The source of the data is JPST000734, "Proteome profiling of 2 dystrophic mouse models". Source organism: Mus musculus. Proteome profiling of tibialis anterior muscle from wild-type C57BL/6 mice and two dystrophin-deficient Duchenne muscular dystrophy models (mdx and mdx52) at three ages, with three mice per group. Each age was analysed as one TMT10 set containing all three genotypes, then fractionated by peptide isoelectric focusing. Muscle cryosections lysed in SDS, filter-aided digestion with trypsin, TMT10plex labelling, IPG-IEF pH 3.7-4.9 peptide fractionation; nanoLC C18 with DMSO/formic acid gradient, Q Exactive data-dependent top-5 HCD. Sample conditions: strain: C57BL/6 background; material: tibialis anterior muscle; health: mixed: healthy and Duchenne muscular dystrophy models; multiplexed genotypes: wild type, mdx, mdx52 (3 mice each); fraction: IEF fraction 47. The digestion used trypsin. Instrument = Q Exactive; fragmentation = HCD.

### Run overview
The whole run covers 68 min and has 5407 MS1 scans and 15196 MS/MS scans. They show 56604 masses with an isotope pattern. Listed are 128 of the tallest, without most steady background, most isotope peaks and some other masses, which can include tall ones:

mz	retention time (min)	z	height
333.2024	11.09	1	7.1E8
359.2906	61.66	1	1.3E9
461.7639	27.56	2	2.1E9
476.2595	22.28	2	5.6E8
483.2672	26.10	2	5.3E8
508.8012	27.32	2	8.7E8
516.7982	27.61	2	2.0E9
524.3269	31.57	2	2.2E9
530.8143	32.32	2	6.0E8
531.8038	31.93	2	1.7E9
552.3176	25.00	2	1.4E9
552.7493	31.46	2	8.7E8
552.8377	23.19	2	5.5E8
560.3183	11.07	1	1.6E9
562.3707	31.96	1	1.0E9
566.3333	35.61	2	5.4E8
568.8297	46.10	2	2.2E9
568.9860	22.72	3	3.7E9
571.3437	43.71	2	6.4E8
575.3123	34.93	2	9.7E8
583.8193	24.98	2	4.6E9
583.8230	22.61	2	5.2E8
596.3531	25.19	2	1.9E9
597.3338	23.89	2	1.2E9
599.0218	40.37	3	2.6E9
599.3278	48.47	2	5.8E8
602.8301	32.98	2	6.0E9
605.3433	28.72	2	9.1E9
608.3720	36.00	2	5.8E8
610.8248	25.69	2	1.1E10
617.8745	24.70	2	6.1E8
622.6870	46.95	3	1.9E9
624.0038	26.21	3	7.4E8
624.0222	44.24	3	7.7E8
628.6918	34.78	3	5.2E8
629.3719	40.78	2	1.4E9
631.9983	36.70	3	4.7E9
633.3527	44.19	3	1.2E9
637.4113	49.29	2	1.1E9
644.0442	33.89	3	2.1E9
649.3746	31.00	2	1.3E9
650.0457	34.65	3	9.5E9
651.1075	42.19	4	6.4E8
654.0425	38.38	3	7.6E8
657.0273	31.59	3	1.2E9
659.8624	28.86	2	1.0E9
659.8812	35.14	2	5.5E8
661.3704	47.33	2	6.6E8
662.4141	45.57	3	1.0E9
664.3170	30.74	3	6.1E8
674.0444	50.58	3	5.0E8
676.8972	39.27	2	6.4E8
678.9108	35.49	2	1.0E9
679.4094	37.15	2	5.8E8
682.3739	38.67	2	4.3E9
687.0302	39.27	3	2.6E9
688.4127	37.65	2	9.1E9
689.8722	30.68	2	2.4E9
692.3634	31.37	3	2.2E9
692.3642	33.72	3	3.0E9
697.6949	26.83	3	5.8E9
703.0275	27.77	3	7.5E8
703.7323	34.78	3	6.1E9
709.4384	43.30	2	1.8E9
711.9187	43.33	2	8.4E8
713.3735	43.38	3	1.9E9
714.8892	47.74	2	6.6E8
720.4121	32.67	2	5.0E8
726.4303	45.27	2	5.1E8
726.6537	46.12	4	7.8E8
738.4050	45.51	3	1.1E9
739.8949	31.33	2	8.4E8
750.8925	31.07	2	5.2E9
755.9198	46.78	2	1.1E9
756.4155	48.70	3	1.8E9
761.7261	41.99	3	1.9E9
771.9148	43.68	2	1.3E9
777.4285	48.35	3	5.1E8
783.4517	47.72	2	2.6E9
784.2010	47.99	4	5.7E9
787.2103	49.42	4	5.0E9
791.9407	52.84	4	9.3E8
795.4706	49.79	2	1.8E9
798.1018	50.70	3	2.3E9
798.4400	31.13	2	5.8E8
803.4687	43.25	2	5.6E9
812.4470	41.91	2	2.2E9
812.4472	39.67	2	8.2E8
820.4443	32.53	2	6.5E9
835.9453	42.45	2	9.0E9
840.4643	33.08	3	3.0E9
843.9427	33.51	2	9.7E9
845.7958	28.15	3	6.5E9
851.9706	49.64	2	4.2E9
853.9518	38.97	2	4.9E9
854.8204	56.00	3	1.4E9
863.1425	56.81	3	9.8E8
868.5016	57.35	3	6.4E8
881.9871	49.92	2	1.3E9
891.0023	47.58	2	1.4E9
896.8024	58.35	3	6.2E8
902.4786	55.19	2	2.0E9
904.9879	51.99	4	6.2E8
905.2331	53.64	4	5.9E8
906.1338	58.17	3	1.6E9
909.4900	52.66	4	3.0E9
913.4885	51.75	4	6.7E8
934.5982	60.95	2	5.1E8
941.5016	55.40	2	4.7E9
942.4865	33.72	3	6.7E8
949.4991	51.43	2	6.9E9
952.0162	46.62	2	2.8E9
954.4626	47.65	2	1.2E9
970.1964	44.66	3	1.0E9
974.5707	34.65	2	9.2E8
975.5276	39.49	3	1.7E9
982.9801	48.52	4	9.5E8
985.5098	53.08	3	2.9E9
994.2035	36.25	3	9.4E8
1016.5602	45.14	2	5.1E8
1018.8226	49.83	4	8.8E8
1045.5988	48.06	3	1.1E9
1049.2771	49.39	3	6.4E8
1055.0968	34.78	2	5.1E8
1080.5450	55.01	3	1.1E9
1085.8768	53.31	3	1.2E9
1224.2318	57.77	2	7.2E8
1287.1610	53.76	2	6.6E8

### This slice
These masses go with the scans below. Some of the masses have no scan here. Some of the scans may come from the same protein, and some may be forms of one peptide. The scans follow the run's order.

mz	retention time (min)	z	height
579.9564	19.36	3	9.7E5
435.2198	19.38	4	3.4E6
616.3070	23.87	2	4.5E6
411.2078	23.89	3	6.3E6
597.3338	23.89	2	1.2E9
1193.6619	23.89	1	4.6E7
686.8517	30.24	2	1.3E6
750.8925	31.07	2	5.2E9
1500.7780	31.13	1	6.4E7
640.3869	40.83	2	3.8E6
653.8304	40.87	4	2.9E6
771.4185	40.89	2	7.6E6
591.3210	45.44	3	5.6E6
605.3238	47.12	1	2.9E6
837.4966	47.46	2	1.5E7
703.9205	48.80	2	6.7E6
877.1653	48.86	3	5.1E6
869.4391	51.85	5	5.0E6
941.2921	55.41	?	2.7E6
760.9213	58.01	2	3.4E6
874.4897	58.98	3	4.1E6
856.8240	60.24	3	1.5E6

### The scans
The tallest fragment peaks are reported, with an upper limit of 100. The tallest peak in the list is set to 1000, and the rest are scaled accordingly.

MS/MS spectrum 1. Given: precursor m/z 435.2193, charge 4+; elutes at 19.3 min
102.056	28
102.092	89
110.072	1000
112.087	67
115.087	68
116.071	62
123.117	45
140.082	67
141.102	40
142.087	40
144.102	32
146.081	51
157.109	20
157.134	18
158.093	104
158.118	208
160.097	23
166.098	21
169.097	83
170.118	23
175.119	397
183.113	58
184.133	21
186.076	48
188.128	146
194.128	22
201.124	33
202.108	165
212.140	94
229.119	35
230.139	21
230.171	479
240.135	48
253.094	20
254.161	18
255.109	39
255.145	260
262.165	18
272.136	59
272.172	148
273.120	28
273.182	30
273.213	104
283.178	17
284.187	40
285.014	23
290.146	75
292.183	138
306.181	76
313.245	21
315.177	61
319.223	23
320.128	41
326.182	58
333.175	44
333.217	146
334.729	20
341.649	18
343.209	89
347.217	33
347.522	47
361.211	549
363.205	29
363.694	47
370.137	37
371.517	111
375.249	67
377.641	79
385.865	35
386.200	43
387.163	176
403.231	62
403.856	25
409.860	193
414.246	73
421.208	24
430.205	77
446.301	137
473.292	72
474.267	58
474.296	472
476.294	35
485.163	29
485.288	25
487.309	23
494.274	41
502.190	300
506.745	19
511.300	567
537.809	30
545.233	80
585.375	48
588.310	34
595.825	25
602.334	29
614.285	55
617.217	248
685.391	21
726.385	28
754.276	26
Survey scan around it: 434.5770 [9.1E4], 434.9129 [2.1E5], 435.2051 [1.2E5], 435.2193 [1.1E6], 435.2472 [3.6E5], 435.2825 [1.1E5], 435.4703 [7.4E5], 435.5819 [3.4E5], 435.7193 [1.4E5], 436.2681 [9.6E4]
Assignment: [TMT6plex]-MLHDN[Deamidated]RDDPAAPR
Confidence: very likely
Other possibilities: none close
What each peak is: y_1 = 175.119; y_2 = 272.172; y_3 = 343.209; y_4 = 414.246; y_5 = 511.300; y_9(2+) = 506.745; b_1 = 361.211; b_2 = 474.296; b_3(2+) = 306.181; b_4 = 726.385; b_4(2+) = 363.694; b_5(2+) = 421.208; b_6(3+) = 333.175; b_7(3+) = 371.517; b_8(2+) = 614.285; b_8(3+) = 409.860; y_1-H2O = 157.109; y_1-NH3 = 158.093; y_2-H2O = 254.161; y_2-NH3 = 255.145; y_3-NH3 = 326.182; y_5-NH3 = 494.274; a_1 = 333.217; a_2 = 446.301; internal PA-CO = 141.102; internal PA = 169.097; internal PAA = 240.135; internal HD = 253.094; internal N[Deamidated]R = 272.136; internal DN[Deamidated]R = 387.163; internal DN[Deamidated]RD = 502.190; immonium H = 110.072; immonium R-NH3 = 112.087; whole tag = 230.171

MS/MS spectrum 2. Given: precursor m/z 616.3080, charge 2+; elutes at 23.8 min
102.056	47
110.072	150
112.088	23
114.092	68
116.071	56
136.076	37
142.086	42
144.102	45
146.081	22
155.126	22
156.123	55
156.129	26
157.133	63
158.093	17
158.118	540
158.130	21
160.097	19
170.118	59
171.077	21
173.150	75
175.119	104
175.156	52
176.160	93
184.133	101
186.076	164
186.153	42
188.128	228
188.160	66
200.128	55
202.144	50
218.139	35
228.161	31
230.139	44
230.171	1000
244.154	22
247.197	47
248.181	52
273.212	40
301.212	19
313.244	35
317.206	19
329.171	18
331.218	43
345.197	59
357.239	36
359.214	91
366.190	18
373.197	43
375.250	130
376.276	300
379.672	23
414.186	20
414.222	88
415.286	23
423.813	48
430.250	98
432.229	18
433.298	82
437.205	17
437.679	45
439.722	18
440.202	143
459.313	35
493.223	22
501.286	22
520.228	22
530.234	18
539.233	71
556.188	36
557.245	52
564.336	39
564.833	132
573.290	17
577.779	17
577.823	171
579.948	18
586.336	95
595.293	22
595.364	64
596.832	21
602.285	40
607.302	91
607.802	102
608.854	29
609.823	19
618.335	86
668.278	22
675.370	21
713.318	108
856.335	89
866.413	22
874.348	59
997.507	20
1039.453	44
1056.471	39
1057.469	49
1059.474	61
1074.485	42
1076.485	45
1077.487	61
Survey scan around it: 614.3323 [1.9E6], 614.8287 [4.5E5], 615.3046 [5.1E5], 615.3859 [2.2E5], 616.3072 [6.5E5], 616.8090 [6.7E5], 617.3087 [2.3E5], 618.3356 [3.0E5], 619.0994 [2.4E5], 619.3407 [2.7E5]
Assignment: [TMT6plex]-EAAEMGK[TMT6plex] with a calcium ion in place of two protons (+37.947 Da) (unlocalised)
Confidence: very likely
Other possibilities: none close
What each peak is: y_1 = 376.276; y_2 = 433.298; y_3 = 564.336; y_6(2+) = 437.205; b_1 = 359.214; b_2 = 430.250; b_3 = 501.286; b_4 = 668.278; b_6 = 856.335; y_2-H2O = 415.286; y_4-H2O = 713.318; a_1 = 331.218; parent-H2O(2+) = 607.302; parent-NH3(2+) = 607.802; immonium E = 102.056; whole tag = 230.171

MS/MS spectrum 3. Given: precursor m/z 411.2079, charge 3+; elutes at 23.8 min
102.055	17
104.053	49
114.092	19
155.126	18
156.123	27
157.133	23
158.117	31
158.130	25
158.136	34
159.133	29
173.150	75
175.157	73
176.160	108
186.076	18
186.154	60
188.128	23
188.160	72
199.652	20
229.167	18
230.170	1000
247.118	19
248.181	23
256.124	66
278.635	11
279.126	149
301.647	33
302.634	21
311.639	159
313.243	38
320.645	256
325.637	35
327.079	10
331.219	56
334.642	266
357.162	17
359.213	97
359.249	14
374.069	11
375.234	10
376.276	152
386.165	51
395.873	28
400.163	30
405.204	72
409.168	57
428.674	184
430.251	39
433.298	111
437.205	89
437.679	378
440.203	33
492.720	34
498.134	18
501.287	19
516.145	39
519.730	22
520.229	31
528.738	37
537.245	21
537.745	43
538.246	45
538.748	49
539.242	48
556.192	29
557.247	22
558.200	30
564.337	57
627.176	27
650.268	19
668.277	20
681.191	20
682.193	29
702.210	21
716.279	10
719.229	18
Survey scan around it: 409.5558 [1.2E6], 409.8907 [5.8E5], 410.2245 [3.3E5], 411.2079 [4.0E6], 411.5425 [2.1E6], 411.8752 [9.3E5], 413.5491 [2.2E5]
Same neutral mass as scan 2, at another charge and at about the same time. Recurring here: scan 2's b_1, b_2, b_3, b_4, y_1, y_2, y_3 and y_6(2+).
Assignment: [TMT6plex]-EAAEMGK[TMT6plex] plus a calcium ion in place of two protons (+37.947 Da), site not determined
Confidence: very likely
Other possibilities: none close
What each peak is: y_1 = 376.276; y_2 = 433.298; y_3 = 564.337; y_6(2+) = 437.205; b_1 = 359.213; b_2 = 430.251; b_3 = 501.287; b_4 = 668.277; y_1-NH3 = 359.249; y_4-H2O(2+) = 357.162; b_4-H2O = 650.268; a_1 = 331.219; parent-H2O(3+) = 405.204; immonium E = 102.055; immonium M = 104.053; whole tag = 230.170

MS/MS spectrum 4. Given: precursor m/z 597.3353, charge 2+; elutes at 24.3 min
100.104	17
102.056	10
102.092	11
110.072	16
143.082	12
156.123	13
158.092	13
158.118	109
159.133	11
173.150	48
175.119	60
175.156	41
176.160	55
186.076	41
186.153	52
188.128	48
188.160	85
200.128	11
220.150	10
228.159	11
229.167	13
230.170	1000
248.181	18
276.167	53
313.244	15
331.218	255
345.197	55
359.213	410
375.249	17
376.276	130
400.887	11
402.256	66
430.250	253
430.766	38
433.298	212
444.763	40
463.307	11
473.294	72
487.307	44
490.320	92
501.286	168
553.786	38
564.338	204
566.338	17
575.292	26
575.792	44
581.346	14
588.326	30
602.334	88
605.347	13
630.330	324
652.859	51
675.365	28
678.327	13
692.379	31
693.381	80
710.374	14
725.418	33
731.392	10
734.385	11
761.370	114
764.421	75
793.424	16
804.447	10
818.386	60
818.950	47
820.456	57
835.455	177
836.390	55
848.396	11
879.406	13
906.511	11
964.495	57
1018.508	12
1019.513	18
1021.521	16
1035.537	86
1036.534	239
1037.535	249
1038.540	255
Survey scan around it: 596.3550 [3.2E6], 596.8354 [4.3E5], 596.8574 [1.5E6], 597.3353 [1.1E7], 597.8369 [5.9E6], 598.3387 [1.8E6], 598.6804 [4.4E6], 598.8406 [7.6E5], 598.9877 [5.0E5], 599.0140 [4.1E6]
Against scan 2, the neutral mass is about 37.95 Da lighter. Recurring here: scan 2's b_1, b_2, b_3, y_1, y_2 and y_3. Moved by the same mass: scan 2's b_4 to 630.330, b_6 to 818.386.
Assignment: [TMT6plex]-EAAEMGK[TMT6plex]
Confidence: near certain
Other possibilities: none close
What each peak is: y_1 = 376.276; y_2 = 433.298; y_3 = 564.338; y_4 = 693.381; y_5 = 764.421; y_6 = 835.455; b_1 = 359.213; b_2 = 430.250; b_3 = 501.286; b_4 = 630.330; b_5 = 761.370; b_6 = 818.386; y_4-H2O = 675.365; a_1 = 331.218; a_2 = 402.256; a_3 = 473.294; a_4 = 602.334; parent-H2O(2+) = 588.326; internal AA = 143.082; immonium E = 102.056; whole tag = 230.170

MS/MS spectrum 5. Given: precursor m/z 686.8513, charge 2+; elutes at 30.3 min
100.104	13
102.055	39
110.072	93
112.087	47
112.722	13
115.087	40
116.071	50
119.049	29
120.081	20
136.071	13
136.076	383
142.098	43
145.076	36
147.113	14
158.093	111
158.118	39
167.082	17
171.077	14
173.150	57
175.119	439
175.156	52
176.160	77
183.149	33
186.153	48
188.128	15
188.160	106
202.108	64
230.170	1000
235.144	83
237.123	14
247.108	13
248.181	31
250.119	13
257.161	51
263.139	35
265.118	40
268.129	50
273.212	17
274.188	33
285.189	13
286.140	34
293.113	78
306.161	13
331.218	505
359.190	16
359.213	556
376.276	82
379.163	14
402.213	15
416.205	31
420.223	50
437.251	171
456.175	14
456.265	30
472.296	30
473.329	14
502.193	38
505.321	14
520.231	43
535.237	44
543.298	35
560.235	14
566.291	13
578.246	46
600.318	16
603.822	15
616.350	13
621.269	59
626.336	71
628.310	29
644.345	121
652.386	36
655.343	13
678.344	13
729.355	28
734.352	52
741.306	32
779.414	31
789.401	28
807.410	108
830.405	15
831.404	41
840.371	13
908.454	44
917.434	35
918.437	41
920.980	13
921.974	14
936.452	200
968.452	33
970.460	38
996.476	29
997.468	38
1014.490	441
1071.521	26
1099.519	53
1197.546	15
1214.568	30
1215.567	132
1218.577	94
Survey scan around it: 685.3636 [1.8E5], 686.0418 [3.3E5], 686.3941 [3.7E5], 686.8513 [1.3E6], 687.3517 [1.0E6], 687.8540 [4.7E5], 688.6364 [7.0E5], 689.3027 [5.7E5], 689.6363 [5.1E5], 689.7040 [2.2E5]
Assignment: [TMT6plex]-EPSTYEYVR
Confidence: near certain
Other possibilities: none close
What each peak is: y_1 = 175.119; y_2 = 274.188; y_3 = 437.251; y_4 = 566.291; y_5 = 729.355; y_6 = 830.405; y_7 = 917.434; y_8 = 1014.490; b_1 = 359.213; b_2 = 456.265; b_3 = 543.298; b_4 = 644.345; b_5 = 807.410; b_6 = 936.452; b_7 = 1099.519; y_1-NH3 = 158.093; y_2-NH3 = 257.161; y_3-NH3 = 420.223; y_8-H2O = 996.476; y_8-NH3 = 997.468; b_4-H2O = 626.336; b_5-H2O = 789.401; b_6-H2O = 918.437; a_1 = 331.218; a_4 = 616.350; a_5 = 779.414; a_6 = 908.454; a_7 = 1071.521; parent-NH3(2+) = 678.344; internal YV-CO = 235.144; internal TY-CO = 237.123; internal TY-H2O = 247.108; internal YV = 263.139; internal TY = 265.118; internal PST-H2O = 268.129; internal PST = 286.140; internal YE = 293.113; internal YEY = 456.175; internal PSTYE = 578.246; internal PSTYEY = 741.306; immonium E = 102.055; immonium R-NH3 = 112.087; immonium Y = 136.076; whole tag = 230.170

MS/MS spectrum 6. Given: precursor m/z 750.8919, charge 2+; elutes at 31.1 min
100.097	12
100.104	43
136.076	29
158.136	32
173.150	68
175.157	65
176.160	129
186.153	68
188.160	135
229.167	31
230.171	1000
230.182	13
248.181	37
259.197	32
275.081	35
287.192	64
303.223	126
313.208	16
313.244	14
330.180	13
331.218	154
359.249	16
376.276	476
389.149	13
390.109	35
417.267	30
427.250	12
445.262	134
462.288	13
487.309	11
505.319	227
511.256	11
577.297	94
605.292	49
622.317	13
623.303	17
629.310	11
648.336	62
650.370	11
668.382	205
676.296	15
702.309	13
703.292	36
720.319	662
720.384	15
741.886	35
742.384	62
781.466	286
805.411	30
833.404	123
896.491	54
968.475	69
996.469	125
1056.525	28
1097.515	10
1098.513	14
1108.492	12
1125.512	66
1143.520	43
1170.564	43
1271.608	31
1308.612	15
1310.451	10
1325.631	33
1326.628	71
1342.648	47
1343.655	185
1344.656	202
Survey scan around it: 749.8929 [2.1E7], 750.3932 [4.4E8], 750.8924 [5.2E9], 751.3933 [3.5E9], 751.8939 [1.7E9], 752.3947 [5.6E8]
Assignment: [TMT6plex]-TNC[Carbamidomethyl]DLYEK[TMT6plex]
Confidence: near certain
Other possibilities: none close
What each peak is: y_1 = 376.276; y_2 = 505.319; y_3 = 668.382; y_4 = 781.466; y_5 = 896.491; y_6 = 1056.525; y_7 = 1170.564; b_1 = 331.218; b_2 = 445.262; b_3 = 605.292; b_4 = 720.319; b_5 = 833.404; b_6 = 996.469; b_7 = 1125.512; y_1-NH3 = 359.249; y_2-H2O = 487.309; y_3-H2O = 650.370; b_2-H2O = 427.250; b_4-H2O = 702.309; b_4-NH3 = 703.292; b_7-NH3 = 1108.492; a_1 = 303.223; a_2 = 417.267; a_3 = 577.297; a_5 = 805.411; a_6 = 968.475; a_7 = 1097.515; parent-H2O(2+) = 741.886; parent-NH3(2+) = 742.384; internal NC[Carbamidomethyl] = 275.081; internal C[Carbamidomethyl]DL = 389.149; internal NC[Carbamidomethyl]D = 390.109; immonium Y = 136.076; whole tag = 230.171; a_7 iso1 = 1098.513

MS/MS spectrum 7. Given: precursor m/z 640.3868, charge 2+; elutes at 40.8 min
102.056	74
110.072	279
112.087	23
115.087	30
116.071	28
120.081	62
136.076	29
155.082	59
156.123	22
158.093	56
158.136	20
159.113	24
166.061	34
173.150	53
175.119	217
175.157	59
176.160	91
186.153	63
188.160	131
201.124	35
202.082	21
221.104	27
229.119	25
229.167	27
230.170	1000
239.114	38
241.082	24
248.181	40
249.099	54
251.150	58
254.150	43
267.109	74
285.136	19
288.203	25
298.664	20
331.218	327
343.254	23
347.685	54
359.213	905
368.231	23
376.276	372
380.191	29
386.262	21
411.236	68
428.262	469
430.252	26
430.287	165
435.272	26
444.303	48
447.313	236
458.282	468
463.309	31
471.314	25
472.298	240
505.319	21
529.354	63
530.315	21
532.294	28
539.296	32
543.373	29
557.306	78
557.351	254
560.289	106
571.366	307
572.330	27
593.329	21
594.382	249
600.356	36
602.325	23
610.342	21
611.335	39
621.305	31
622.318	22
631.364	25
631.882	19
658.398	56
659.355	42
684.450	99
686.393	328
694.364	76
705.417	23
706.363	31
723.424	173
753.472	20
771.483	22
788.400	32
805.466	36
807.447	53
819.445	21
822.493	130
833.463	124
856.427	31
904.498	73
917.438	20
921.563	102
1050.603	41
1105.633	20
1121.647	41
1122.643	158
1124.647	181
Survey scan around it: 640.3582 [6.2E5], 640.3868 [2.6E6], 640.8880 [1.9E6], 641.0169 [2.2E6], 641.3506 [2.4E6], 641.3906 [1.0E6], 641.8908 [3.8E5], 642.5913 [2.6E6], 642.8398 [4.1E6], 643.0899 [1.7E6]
Assignment: [TMT6plex]-EVVEFAK[TMT6plex]
Confidence: near certain
Other possibilities: none close
What each peak is: y_1 = 376.276; y_2 = 447.313; y_3 = 594.382; y_4 = 723.424; y_5 = 822.493; y_6 = 921.563; b_1 = 359.213; b_2 = 458.282; b_3 = 557.351; b_4 = 686.393; b_5 = 833.463; b_6 = 904.498; y_4-H2O = 705.417; y_5-NH3 = 805.466; a_1 = 331.218; a_2 = 430.287; a_3 = 529.354; a_4 = 658.398; internal VE-CO = 201.124; internal VE = 229.119; immonium E = 102.056; immonium F = 120.081; whole tag = 230.170

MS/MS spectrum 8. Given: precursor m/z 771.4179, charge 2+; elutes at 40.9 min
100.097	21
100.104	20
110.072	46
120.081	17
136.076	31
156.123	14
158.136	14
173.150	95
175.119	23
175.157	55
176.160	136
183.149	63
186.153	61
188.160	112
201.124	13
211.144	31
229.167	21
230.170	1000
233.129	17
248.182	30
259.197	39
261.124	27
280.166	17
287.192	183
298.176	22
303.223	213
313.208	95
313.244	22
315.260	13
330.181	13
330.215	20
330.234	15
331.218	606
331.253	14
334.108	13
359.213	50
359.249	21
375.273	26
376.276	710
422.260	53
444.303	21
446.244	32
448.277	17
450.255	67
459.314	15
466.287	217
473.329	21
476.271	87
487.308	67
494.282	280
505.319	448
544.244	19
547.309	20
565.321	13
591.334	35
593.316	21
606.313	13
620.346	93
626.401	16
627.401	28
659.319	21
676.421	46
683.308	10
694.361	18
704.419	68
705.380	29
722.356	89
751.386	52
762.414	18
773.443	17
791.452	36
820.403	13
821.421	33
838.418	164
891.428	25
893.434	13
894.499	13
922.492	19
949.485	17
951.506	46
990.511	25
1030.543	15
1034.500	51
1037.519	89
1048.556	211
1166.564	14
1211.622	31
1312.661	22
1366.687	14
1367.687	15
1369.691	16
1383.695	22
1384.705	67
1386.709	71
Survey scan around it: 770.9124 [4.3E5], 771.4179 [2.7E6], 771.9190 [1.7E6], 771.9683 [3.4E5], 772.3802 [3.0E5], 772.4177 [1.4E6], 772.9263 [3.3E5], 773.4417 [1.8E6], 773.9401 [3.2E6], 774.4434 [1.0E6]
Assignment: [TMT6plex]-TYPISMDEK[TMT6plex]
Confidence: near certain
Other possibilities: none close
What each peak is: y_1 = 376.276; y_2 = 505.319; y_3 = 620.346; y_4 = 751.386; y_5 = 838.418; y_6 = 951.506; y_7 = 1048.556; y_8 = 1211.622; y_8(2+) = 606.313; b_1 = 331.218; b_2 = 494.282; b_3 = 591.334; b_4 = 704.419; b_5 = 791.452; b_6 = 922.492; b_7 = 1037.519; b_8 = 1166.564; y_1-NH3 = 359.249; y_2-H2O = 487.308; y_5-H2O = 820.403; y_7-H2O = 1030.543; b_2-H2O = 476.271; b_5-H2O = 773.443; a_1 = 303.223; a_2 = 466.287; a_4 = 676.421; a_6 = 894.499; parent-H2O(2+) = 762.414; internal PI-CO = 183.149; internal IS = 201.124; internal PI = 211.144; internal YP-CO = 233.129; internal YP = 261.124; internal PIS-H2O = 280.166; internal PIS = 298.176; internal SMD = 334.108; internal PISMD = 544.244; immonium Y = 136.076; whole tag = 230.170

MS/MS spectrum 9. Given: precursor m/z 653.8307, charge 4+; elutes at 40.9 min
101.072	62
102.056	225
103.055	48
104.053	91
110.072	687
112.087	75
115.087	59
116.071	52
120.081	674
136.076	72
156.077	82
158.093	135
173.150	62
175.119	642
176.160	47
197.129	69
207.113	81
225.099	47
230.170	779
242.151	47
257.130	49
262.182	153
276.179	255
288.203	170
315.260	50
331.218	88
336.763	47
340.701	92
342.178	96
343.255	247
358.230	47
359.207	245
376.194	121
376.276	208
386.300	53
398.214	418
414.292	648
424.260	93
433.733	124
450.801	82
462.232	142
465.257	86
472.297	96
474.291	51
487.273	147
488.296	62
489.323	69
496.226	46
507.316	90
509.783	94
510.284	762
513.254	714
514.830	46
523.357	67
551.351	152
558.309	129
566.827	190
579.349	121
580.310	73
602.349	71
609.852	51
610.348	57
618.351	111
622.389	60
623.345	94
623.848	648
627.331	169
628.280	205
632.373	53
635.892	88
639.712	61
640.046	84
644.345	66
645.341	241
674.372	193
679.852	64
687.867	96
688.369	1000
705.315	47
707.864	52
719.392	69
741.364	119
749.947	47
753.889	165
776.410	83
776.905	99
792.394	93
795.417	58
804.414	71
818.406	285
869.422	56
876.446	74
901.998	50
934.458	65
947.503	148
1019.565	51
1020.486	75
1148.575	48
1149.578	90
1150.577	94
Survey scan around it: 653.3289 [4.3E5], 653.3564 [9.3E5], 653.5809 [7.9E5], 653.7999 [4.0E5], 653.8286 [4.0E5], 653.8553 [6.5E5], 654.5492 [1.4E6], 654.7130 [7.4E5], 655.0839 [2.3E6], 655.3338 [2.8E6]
Assignment: [TMT6plex]-LAHEDAEC[Carbamidomethyl]EK[TMT6plex]LM[Oxidation]ELYER isolated at M+2
Confidence: near certain
Other possibilities: none close
What each peak is: y_1 = 175.119; y_4 = 580.310; b_1 = 343.255; b_2 = 414.292; b_3 = 551.351; b_3(2+) = 276.179; b_4(2+) = 340.701; b_5 = 795.417; b_5(2+) = 398.214; b_6(2+) = 433.733; y_1-NH3 = 158.093; y_6-CH4SO = 792.394; a_1 = 315.260; a_2 = 386.300; a_3 = 523.357; immonium E = 102.056; immonium M = 104.053; immonium H = 110.072; immonium R-NH3 = 112.087; immonium Y = 136.076; whole tag = 230.170

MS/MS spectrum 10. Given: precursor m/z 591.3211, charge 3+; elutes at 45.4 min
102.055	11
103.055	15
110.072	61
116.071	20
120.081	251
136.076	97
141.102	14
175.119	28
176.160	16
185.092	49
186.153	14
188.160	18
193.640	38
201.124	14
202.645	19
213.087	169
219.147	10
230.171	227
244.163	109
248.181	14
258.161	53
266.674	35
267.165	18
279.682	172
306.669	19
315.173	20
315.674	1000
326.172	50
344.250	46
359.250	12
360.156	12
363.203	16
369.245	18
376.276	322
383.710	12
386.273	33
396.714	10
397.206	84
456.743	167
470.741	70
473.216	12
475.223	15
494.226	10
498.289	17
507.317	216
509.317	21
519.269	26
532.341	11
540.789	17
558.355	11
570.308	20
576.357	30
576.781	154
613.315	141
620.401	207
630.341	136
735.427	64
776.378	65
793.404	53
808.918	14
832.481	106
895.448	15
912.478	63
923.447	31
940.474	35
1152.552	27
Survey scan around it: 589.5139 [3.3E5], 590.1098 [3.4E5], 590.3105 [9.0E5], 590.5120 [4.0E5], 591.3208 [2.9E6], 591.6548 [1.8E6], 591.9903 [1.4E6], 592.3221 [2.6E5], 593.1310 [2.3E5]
Assignment: [TMT6plex]-REDYFPDLMK[TMT6plex]
Confidence: near certain
Other possibilities: none close
What each peak is: y_1 = 376.276; y_2 = 507.317; y_3 = 620.401; y_4 = 735.427; y_5 = 832.481; b_1 = 386.273; b_1(2+) = 193.640; b_2(2+) = 258.161; b_3 = 630.341; b_3(2+) = 315.674; b_4 = 793.404; b_4(2+) = 397.206; b_5 = 940.474; b_5(2+) = 470.741; b_6(2+) = 519.269; b_7 = 1152.552; b_7(2+) = 576.781; y_1-NH3 = 359.250; b_2-NH3 = 498.289; b_3-NH3 = 613.315; b_3-H2O(2+) = 306.669; b_4-NH3 = 776.378; b_5-NH3 = 923.447; a_5 = 912.478; internal PD-CO = 185.092; internal PD = 213.087; internal PDL = 326.172; internal FPD = 360.156; immonium E = 102.055; immonium F = 120.081; immonium Y = 136.076; whole tag = 230.171

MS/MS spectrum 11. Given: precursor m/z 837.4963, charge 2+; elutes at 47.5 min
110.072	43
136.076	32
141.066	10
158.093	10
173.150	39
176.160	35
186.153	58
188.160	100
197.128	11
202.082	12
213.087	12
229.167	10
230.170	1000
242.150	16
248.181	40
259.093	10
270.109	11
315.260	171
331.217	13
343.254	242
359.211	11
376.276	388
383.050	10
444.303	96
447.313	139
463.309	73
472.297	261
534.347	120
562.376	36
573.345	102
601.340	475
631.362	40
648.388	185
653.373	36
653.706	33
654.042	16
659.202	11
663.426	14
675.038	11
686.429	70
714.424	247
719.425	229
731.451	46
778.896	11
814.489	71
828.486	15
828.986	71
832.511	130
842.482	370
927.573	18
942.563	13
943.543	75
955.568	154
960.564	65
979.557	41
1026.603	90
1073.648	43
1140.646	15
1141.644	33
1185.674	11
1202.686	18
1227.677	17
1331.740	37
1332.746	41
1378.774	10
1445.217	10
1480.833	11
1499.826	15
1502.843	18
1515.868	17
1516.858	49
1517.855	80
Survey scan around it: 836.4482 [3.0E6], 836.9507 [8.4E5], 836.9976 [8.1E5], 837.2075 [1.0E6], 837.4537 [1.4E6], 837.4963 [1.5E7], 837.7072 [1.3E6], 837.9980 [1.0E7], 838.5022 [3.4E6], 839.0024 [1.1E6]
Assignment: [TMT6plex]-LEELQLANSAK[TMT6plex]
Confidence: near certain
Other possibilities: none close
What each peak is: y_1 = 376.276; y_2 = 447.313; y_3 = 534.347; y_4 = 648.388; y_5 = 719.425; y_6 = 832.511; y_7 = 960.564; y_8 = 1073.648; y_9 = 1202.686; y_10 = 1331.740; b_1 = 343.254; b_2 = 472.297; b_3 = 601.340; b_4 = 714.424; b_5 = 842.482; b_6 = 955.568; b_7 = 1026.603; b_8 = 1140.646; b_9 = 1227.677; y_4-NH3 = 631.362; y_7-H2O = 942.563; y_7-NH3 = 943.543; y_9-NH3 = 1185.674; a_1 = 315.260; a_2 = 444.303; a_3 = 573.345; a_4 = 686.429; a_5 = 814.489; a_6 = 927.573; parent-H2O(2+) = 828.486; parent-NH3(2+) = 828.986; internal NS = 202.082; internal LQ = 242.150; internal EE = 259.093; whole tag = 230.170; y_10 iso1 = 1332.746

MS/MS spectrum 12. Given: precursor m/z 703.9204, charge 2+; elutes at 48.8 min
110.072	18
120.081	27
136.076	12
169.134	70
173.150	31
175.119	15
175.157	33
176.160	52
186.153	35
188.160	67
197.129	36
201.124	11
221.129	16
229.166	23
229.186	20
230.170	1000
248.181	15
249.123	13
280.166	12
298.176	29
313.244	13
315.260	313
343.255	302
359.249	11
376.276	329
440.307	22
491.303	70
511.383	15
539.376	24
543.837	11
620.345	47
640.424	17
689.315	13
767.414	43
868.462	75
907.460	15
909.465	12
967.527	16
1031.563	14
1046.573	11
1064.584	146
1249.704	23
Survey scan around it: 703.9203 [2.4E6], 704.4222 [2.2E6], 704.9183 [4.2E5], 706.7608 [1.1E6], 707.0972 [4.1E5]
Assignment: [TMT6plex]-LPVTFEDK[TMT6plex]
Confidence: near certain
Other possibilities: none close
What each peak is: y_1 = 376.276; y_2 = 491.303; y_3 = 620.345; y_4 = 767.414; y_5 = 868.462; y_6 = 967.527; y_7 = 1064.584; b_1 = 343.255; b_2 = 440.307; b_3 = 539.376; b_4 = 640.424; b_7 = 1031.563; y_1-NH3 = 359.249; y_7-H2O = 1046.573; a_1 = 315.260; a_3 = 511.383; internal PV-CO = 169.134; internal PV = 197.129; internal VT = 201.124; internal TF-CO = 221.129; internal TF = 249.123; internal PVT-H2O = 280.166; internal PVT = 298.176; internal PVTFED = 689.315; immonium F = 120.081; whole tag = 230.170

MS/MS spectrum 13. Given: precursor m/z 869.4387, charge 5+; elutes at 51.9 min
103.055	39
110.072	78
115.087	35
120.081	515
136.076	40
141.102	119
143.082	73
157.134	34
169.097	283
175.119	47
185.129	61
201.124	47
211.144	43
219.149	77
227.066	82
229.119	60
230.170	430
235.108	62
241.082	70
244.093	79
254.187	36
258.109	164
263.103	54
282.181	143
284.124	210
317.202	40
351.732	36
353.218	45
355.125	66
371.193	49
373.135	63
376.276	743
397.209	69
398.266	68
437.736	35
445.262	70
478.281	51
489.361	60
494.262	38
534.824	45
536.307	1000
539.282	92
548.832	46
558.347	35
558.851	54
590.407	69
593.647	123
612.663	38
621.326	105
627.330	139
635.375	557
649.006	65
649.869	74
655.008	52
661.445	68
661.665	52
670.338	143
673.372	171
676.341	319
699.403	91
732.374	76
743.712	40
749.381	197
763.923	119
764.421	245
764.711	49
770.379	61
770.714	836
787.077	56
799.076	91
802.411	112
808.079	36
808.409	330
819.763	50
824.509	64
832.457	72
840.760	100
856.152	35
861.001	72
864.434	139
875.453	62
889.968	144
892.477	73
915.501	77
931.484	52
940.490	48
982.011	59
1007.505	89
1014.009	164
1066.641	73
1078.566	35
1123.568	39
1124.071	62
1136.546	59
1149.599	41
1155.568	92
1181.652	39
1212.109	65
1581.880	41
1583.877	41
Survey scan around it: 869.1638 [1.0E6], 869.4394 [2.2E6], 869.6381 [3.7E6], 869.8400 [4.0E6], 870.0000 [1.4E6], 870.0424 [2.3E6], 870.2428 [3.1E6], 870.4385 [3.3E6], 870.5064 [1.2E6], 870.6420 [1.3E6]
Assignment: [TMT6plex]-K[TMT6plex]AHC[Carbamidomethyl]LSE[Methyl]VEHDTM[Oxidation]PADLPAIAADFVEDQEVC[Carbamidomethyl]K[TMT6plex]
Confidence: very likely
Other possibilities: none close
What each peak is: y_1 = 376.276; y_2 = 536.307; y_3 = 635.375; y_4 = 764.421; y_5 = 892.477; y_6 = 1007.505; y_7 = 1136.546; b_3(2+) = 398.266; b_4(2+) = 478.281; b_5(2+) = 534.824; b_7(2+) = 649.869; b_8(2+) = 699.403; b_9(2+) = 763.923; b_10(2+) = 832.457; b_11(2+) = 889.968; b_11(3+) = 593.647; b_12(2+) = 940.490; b_12(3+) = 627.330; b_13(2+) = 1014.009; b_13(3+) = 676.341; b_15(3+) = 732.374; b_16(2+) = 1155.568; b_16(3+) = 770.714; b_17(2+) = 1212.109; b_17(3+) = 808.409; b_18(3+) = 840.760; b_19(3+) = 864.434; y_5-NH3 = 875.453; y_5-H2O(2+) = 437.736; b_12-H2O(2+) = 931.484; internal AA-CO = 115.087; internal PA-CO = 141.102; internal AA = 143.082; internal AI-CO = 157.134; internal PA = 169.097; internal AI = 185.129; internal LS = 201.124; internal LP = 211.144; internal VE = 229.119; internal DF-CO = 235.108; internal DQ = 244.093; internal QE = 258.109; internal DF = 263.103; internal LPA = 282.181; internal PAD = 284.124; internal PAIA = 353.218; internal EDQ-H2O = 355.125; internal IAAD = 371.193; internal EDQ = 373.135; internal PADL = 397.209; internal PADLP = 494.262; internal PAIAAD = 539.282; immonium H = 110.072; immonium F = 120.081; whole tag = 230.170

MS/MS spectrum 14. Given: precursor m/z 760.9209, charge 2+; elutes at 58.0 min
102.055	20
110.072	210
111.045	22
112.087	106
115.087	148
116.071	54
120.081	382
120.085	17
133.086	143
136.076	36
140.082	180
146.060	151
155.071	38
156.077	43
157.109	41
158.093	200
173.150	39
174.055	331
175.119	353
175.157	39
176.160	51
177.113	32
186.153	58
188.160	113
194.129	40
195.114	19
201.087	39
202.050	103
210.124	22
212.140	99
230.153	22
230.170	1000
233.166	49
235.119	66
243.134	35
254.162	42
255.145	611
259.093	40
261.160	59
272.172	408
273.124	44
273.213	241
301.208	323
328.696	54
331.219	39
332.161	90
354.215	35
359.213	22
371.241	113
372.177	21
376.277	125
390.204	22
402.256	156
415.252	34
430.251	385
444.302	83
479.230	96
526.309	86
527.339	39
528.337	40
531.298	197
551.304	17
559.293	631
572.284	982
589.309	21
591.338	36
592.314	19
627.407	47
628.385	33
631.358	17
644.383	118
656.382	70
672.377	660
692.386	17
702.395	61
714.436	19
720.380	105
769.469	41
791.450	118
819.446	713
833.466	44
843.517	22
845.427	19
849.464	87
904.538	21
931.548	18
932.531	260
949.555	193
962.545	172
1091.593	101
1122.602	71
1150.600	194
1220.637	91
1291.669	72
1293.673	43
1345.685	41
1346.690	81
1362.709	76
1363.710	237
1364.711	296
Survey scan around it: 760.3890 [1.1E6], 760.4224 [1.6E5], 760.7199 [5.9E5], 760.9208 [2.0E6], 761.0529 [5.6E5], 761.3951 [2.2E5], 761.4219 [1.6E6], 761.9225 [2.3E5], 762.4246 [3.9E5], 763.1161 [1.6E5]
Assignment: [TMT6plex]-AEELFLW[Dioxidation]VPR
Confidence: very likely
Other possibilities: none close
What each peak is: y_1 = 175.119; y_2 = 272.172; y_3 = 371.241; y_4 = 589.309; y_5 = 702.395; y_6 = 849.464; y_7 = 962.545; y_8 = 1091.593; y_9 = 1220.637; b_1 = 301.208; b_2 = 430.251; b_3 = 559.293; b_4 = 672.377; b_5 = 819.446; b_6 = 932.531; b_7 = 1150.600; y_1-H2O = 157.109; y_1-NH3 = 158.093; y_2-H2O = 254.162; y_2-NH3 = 255.145; y_3-NH3 = 354.215; y_4-NH3 = 572.284; a_1 = 273.213; a_2 = 402.256; a_3 = 531.298; a_4 = 644.383; a_5 = 791.450; a_6 = 904.538; a_7 = 1122.602; internal LF-CO = 233.166; internal EL = 243.134; internal EE = 259.093; internal LF = 261.160; internal LW[Dioxidation] = 332.161; internal EEL = 372.177; internal ELF = 390.204; internal FLW[Dioxidation] = 479.230; internal LFLW[Dioxidation] = 592.314; immonium E = 102.055; immonium R-NH3 = 112.087; immonium F = 120.081; whole tag = 230.170

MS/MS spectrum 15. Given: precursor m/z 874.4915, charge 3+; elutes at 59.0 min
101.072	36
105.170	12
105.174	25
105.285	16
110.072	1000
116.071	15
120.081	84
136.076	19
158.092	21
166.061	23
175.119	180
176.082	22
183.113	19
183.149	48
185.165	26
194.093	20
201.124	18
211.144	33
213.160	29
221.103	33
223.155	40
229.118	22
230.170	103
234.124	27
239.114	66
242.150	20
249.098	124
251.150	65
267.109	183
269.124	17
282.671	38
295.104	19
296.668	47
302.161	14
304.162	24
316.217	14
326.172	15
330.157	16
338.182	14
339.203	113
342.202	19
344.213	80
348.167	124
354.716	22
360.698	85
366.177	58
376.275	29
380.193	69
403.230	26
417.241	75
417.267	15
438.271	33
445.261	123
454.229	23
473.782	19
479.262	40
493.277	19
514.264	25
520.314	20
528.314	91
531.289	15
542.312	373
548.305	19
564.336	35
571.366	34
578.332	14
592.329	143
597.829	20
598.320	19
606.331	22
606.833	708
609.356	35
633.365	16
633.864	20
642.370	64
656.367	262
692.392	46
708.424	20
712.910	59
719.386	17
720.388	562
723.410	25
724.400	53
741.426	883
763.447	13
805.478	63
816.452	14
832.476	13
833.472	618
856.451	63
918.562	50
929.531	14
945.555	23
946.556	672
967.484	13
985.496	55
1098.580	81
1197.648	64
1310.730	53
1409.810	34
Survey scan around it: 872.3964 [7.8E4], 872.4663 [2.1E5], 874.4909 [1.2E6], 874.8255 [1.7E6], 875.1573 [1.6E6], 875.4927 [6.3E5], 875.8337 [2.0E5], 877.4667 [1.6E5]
Assignment: [TMT6plex]-NTFQLLHEVLVIEDPIQVER
Confidence: near certain
Other possibilities: none close
What each peak is: y_1 = 175.119; y_2 = 304.162; y_3 = 403.230; y_4 = 531.289; y_6 = 741.426; y_7 = 856.451; y_8 = 985.496; y_9 = 1098.580; y_10 = 1197.648; y_11 = 1310.730; y_12 = 1409.810; b_1 = 344.213; b_2 = 445.261; b_3 = 592.329; b_4 = 720.388; b_5 = 833.472; b_6 = 946.556; b_7(2+) = 542.312; b_8(2+) = 606.833; b_9(2+) = 656.367; b_10(2+) = 712.910; y_1-NH3 = 158.092; y_4-NH3 = 514.264; y_6-H2O = 723.410; y_6-NH3 = 724.400; y_8-H2O = 967.484; b_5-NH3 = 816.452; b_6-NH3 = 929.531; b_8-H2O(2+) = 597.829; b_8-NH3(2+) = 598.320; a_1 = 316.217; a_2 = 417.267; a_3 = 564.336; a_4 = 692.392; a_5 = 805.478; a_6 = 918.562; internal PI-CO = 183.149; internal VL-CO = 185.165; internal EV-CO = 201.124; internal PI = 211.144; internal VL = 213.160; internal LH-CO = 223.155; internal EV = 229.118; internal HE-CO = 239.114; internal QL = 242.150; internal HE-H2O = 249.098; internal LH = 251.150; internal HE = 267.109; internal DPI = 326.172; internal PIQ = 339.203; internal EVL = 342.202; internal HEV-H2O = 348.167; internal HEV = 366.177; internal LHE = 380.193; internal PIQV = 438.271; internal DPIQ = 454.229; internal LHEV = 479.262; internal LLHE = 493.277; immonium Q = 101.072; immonium H = 110.072; immonium F = 120.081; whole tag = 230.170

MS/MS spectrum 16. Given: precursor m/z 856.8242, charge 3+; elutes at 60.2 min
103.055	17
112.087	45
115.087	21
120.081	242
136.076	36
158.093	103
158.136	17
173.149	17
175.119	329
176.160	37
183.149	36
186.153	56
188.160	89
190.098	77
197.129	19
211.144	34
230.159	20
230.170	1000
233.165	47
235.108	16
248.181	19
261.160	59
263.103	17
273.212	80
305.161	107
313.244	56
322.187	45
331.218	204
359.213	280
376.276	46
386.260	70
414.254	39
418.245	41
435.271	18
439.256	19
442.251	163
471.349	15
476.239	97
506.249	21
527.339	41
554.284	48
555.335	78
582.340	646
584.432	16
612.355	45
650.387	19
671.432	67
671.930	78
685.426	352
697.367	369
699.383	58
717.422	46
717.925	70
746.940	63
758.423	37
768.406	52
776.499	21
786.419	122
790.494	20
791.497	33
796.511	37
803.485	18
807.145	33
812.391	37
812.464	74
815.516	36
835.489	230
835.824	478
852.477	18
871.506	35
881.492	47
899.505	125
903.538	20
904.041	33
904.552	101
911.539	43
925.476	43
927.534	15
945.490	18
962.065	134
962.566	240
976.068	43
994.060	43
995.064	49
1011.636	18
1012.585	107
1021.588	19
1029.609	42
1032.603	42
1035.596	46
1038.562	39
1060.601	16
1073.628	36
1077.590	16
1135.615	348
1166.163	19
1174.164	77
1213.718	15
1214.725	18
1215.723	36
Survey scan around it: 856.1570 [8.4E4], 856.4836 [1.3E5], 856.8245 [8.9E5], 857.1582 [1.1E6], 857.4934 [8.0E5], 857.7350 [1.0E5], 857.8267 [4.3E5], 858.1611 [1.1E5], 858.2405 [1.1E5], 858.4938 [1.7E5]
Assignment: [TMT6plex]-EM[Oxidation]LGSSLIK[TMT6plex]PLLDDFLFR
Confidence: near certain
Other possibilities: none close
What each peak is: y_1 = 175.119; y_2 = 322.187; y_3 = 435.271; y_4 = 582.340; y_5 = 697.367; y_6 = 812.391; y_7 = 925.476; y_8 = 1038.562; y_9 = 1135.615; y_10(2+) = 746.940; y_11(2+) = 803.485; y_13(2+) = 903.538; b_1 = 359.213; b_2 = 506.249; b_9(2+) = 717.422; b_14(2+) = 994.060; y_1-NH3 = 158.093; y_2-NH3 = 305.161; y_3-NH3 = 418.245; b_2-CH4SO = 442.251; b_3-CH4SO = 555.335; b_4-CH4SO = 612.355; b_5-CH4SO = 699.383; b_6-CH4SO = 786.419; b_7-CH4SO = 899.505; b_7-H2O = 945.490; b_8-CH4SO = 1012.585; a_1 = 331.218; parent-CH4SO(3+) = 835.489; internal PLLD = 439.256; internal PLLDD = 554.284; internal LIK[TMT6plex] = 584.432; immonium R-NH3 = 112.087; immonium F = 120.081; whole tag = 230.170; b_9(2+) iso1 = 717.925; parent-CH4SO(3+) iso1 = 835.824; y_13(2+) iso1 = 904.041

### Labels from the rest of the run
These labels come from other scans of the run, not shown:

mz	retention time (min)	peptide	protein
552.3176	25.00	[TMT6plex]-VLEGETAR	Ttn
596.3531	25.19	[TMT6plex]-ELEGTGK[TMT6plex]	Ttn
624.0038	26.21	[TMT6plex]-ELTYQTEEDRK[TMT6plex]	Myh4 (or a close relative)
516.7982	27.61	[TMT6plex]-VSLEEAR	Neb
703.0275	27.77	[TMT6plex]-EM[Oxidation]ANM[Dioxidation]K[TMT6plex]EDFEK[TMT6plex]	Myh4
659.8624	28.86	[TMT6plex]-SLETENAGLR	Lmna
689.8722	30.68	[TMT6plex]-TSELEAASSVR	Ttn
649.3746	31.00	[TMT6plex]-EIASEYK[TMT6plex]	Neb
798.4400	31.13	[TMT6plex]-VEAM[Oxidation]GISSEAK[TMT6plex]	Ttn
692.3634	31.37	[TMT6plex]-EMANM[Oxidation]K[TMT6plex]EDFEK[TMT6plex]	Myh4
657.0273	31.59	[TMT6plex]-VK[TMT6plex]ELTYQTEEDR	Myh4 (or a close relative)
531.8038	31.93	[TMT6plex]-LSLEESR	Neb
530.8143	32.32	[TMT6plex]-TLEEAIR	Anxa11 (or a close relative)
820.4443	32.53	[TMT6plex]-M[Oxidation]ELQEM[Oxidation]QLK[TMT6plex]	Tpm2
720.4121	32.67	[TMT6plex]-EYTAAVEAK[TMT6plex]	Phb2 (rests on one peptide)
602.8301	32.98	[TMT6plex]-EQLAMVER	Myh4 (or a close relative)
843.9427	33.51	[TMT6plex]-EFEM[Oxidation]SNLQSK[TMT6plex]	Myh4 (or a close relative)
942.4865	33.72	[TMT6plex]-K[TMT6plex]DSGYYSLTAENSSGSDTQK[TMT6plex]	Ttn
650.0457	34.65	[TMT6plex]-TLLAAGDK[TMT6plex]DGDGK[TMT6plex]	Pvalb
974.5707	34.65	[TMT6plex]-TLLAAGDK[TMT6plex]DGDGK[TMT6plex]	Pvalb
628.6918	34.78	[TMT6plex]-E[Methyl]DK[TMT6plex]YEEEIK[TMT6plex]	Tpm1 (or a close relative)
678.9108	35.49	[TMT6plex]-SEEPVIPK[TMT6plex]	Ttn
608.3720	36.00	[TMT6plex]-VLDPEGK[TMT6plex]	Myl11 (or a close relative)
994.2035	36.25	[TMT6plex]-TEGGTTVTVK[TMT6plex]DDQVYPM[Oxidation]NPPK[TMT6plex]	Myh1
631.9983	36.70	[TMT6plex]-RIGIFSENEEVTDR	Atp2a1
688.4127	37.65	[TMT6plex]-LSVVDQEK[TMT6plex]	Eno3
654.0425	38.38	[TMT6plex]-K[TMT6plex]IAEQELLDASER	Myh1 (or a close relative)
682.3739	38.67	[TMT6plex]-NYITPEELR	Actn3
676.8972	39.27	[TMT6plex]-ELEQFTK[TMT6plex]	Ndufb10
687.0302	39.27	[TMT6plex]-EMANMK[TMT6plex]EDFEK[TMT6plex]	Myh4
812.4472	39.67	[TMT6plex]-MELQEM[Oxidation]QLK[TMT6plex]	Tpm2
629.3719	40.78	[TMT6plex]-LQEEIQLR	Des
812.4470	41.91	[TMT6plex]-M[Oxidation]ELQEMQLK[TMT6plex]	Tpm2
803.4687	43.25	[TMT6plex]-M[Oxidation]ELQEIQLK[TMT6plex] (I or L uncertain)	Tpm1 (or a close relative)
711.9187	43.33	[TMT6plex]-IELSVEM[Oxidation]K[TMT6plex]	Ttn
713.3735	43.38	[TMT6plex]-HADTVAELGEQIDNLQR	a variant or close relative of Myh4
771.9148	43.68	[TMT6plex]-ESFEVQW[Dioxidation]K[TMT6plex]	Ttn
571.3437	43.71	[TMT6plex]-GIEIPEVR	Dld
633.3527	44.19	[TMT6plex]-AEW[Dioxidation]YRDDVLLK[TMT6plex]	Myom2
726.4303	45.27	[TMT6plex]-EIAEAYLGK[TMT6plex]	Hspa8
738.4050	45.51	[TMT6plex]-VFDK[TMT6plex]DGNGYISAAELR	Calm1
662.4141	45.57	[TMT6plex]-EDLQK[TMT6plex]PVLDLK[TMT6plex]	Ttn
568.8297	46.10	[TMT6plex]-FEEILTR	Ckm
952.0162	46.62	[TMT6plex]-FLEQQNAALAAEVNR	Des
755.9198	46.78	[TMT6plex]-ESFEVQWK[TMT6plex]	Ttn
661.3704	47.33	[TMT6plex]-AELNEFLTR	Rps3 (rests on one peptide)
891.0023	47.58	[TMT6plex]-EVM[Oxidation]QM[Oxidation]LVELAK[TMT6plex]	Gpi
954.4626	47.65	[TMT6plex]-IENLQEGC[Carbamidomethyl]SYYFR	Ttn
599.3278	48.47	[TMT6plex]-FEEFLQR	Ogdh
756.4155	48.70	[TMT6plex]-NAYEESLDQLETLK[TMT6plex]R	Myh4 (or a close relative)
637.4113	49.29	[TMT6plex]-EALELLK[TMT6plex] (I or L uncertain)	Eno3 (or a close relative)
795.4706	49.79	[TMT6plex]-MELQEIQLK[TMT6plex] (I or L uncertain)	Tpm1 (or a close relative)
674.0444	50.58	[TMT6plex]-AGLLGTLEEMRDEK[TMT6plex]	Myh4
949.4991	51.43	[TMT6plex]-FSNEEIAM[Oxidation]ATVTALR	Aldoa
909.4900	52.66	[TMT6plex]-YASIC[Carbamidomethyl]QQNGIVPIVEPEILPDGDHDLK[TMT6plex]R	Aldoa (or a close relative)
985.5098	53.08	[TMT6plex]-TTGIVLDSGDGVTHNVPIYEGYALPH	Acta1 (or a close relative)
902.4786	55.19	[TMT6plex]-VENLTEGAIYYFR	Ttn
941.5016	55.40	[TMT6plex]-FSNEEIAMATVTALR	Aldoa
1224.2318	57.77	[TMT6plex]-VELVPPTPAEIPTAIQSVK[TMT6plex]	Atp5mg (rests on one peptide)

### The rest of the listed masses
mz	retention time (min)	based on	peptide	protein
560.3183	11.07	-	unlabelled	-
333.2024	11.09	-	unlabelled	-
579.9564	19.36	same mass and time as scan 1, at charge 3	[TMT6plex]-MLHDN[Deamidated]RDDPAAPR	Pdlim3
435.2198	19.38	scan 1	[TMT6plex]-MLHDN[Deamidated]RDDPAAPR	Pdlim3
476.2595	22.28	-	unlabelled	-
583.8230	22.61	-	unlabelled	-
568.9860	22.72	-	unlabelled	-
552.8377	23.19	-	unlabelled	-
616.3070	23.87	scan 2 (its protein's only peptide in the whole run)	[TMT6plex]-EAAEMGK[TMT6plex] plus a calcium ion in place of two protons (+37.947 Da), site not determined	Eef1a2 (or a close relative) (rests on one peptide)
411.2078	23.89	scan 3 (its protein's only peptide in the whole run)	[TMT6plex]-EAAEMGK[TMT6plex] plus a calcium ion in place of two protons (+37.947 Da), site not determined	Eef1a2 (or a close relative) (rests on one peptide)
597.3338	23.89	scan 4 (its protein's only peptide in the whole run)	[TMT6plex]-EAAEMGK[TMT6plex]	Eef1a2 (or a close relative) (rests on one peptide)
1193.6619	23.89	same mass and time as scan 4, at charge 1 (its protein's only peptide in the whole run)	[TMT6plex]-EAAEMGK[TMT6plex]	Eef1a2 (or a close relative) (rests on one peptide)
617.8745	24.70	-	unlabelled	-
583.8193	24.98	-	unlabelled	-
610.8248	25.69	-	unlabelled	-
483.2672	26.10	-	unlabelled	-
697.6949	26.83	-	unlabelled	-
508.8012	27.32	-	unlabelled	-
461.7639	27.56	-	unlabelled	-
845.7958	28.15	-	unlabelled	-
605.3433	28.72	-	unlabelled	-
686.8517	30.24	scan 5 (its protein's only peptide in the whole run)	[TMT6plex]-EPSTYEYVR	Clock (rests on one peptide)
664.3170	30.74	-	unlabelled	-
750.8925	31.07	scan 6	[TMT6plex]-TNC[Carbamidomethyl]DLYEK[TMT6plex]	Alb
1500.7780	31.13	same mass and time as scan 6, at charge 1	[TMT6plex]-TNC[Carbamidomethyl]DLYEK[TMT6plex]	Alb
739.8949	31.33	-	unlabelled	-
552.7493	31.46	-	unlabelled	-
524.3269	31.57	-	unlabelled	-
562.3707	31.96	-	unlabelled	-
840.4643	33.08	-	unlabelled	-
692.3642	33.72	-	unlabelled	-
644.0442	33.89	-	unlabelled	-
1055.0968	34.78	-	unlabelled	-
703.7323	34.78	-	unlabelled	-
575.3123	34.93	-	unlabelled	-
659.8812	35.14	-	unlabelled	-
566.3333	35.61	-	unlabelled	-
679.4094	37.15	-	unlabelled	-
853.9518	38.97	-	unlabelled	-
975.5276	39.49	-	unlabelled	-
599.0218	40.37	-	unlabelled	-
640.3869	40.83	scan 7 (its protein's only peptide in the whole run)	[TMT6plex]-EVVEFAK[TMT6plex]	Nr1d1 (or a close relative) (rests on one peptide)
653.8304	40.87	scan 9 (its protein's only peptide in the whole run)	[TMT6plex]-LAHEDAEC[Carbamidomethyl]EK[TMT6plex]LM[Oxidation]ELYER isolated at M+2	Abcf2 (rests on one peptide)
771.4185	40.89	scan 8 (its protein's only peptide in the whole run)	[TMT6plex]-TYPISMDEK[TMT6plex]	Apoc2 (rests on one peptide)
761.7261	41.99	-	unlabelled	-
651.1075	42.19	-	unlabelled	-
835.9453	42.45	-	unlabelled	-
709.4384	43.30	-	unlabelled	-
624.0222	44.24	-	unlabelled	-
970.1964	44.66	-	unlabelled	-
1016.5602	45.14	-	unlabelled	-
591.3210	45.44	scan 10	[TMT6plex]-REDYFPDLMK[TMT6plex]	Setd3
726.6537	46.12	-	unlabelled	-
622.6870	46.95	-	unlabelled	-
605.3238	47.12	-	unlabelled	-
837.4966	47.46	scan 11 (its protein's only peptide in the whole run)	[TMT6plex]-LEELQLANSAK[TMT6plex]	Mtm1 (rests on one peptide)
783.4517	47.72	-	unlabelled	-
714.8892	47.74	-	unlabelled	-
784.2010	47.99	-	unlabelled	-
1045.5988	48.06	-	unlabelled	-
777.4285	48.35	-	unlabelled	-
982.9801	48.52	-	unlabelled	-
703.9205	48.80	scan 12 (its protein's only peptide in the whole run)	[TMT6plex]-LPVTFEDK[TMT6plex]	Itsn1 (or a close relative) (rests on one peptide)
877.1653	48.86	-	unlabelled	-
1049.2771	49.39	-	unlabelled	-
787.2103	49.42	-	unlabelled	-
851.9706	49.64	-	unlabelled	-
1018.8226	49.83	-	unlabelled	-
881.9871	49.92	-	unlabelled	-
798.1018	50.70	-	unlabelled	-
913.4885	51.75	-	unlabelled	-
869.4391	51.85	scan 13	[TMT6plex]-K[TMT6plex]AHC[Carbamidomethyl]LSE[Methyl]VEHDTM[Oxidation]PADLPAIAADFVEDQEVC[Carbamidomethyl]K[TMT6plex]	Alb
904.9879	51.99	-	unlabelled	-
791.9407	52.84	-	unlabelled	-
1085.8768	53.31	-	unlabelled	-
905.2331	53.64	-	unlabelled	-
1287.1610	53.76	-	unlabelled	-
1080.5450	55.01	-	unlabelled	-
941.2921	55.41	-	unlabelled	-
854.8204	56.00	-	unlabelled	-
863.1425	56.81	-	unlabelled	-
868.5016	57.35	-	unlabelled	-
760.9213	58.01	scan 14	[TMT6plex]-AEELFLW[Dioxidation]VPR	Setd3
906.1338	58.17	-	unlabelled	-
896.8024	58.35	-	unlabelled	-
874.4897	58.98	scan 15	[TMT6plex]-NTFQLLHEVLVIEDPIQVER	Usp24
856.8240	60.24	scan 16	[TMT6plex]-EM[Oxidation]LGSSLIK[TMT6plex]PLLDDFLFR	Usp24
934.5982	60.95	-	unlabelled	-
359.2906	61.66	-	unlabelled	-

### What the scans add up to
- Scans 6 and 13: 2 peptides of Albumin (Alb, P07724). These scans cover residues 310-341 and 414-421 of its 608 residues.
- Scans 10 and 14: 2 peptides of Actin-histidine N-methyltransferase (Setd3, Q91WC0). These scans cover residues 75-84 and 116-125 of its 594 residues.
- Scans 15 and 16: 2 peptides of Ubiquitin carboxyl-terminal hydrolase 24 (Usp24, B1AY13). These scans cover residues 1582-1599 and 2448-2467 of its 2617 residues.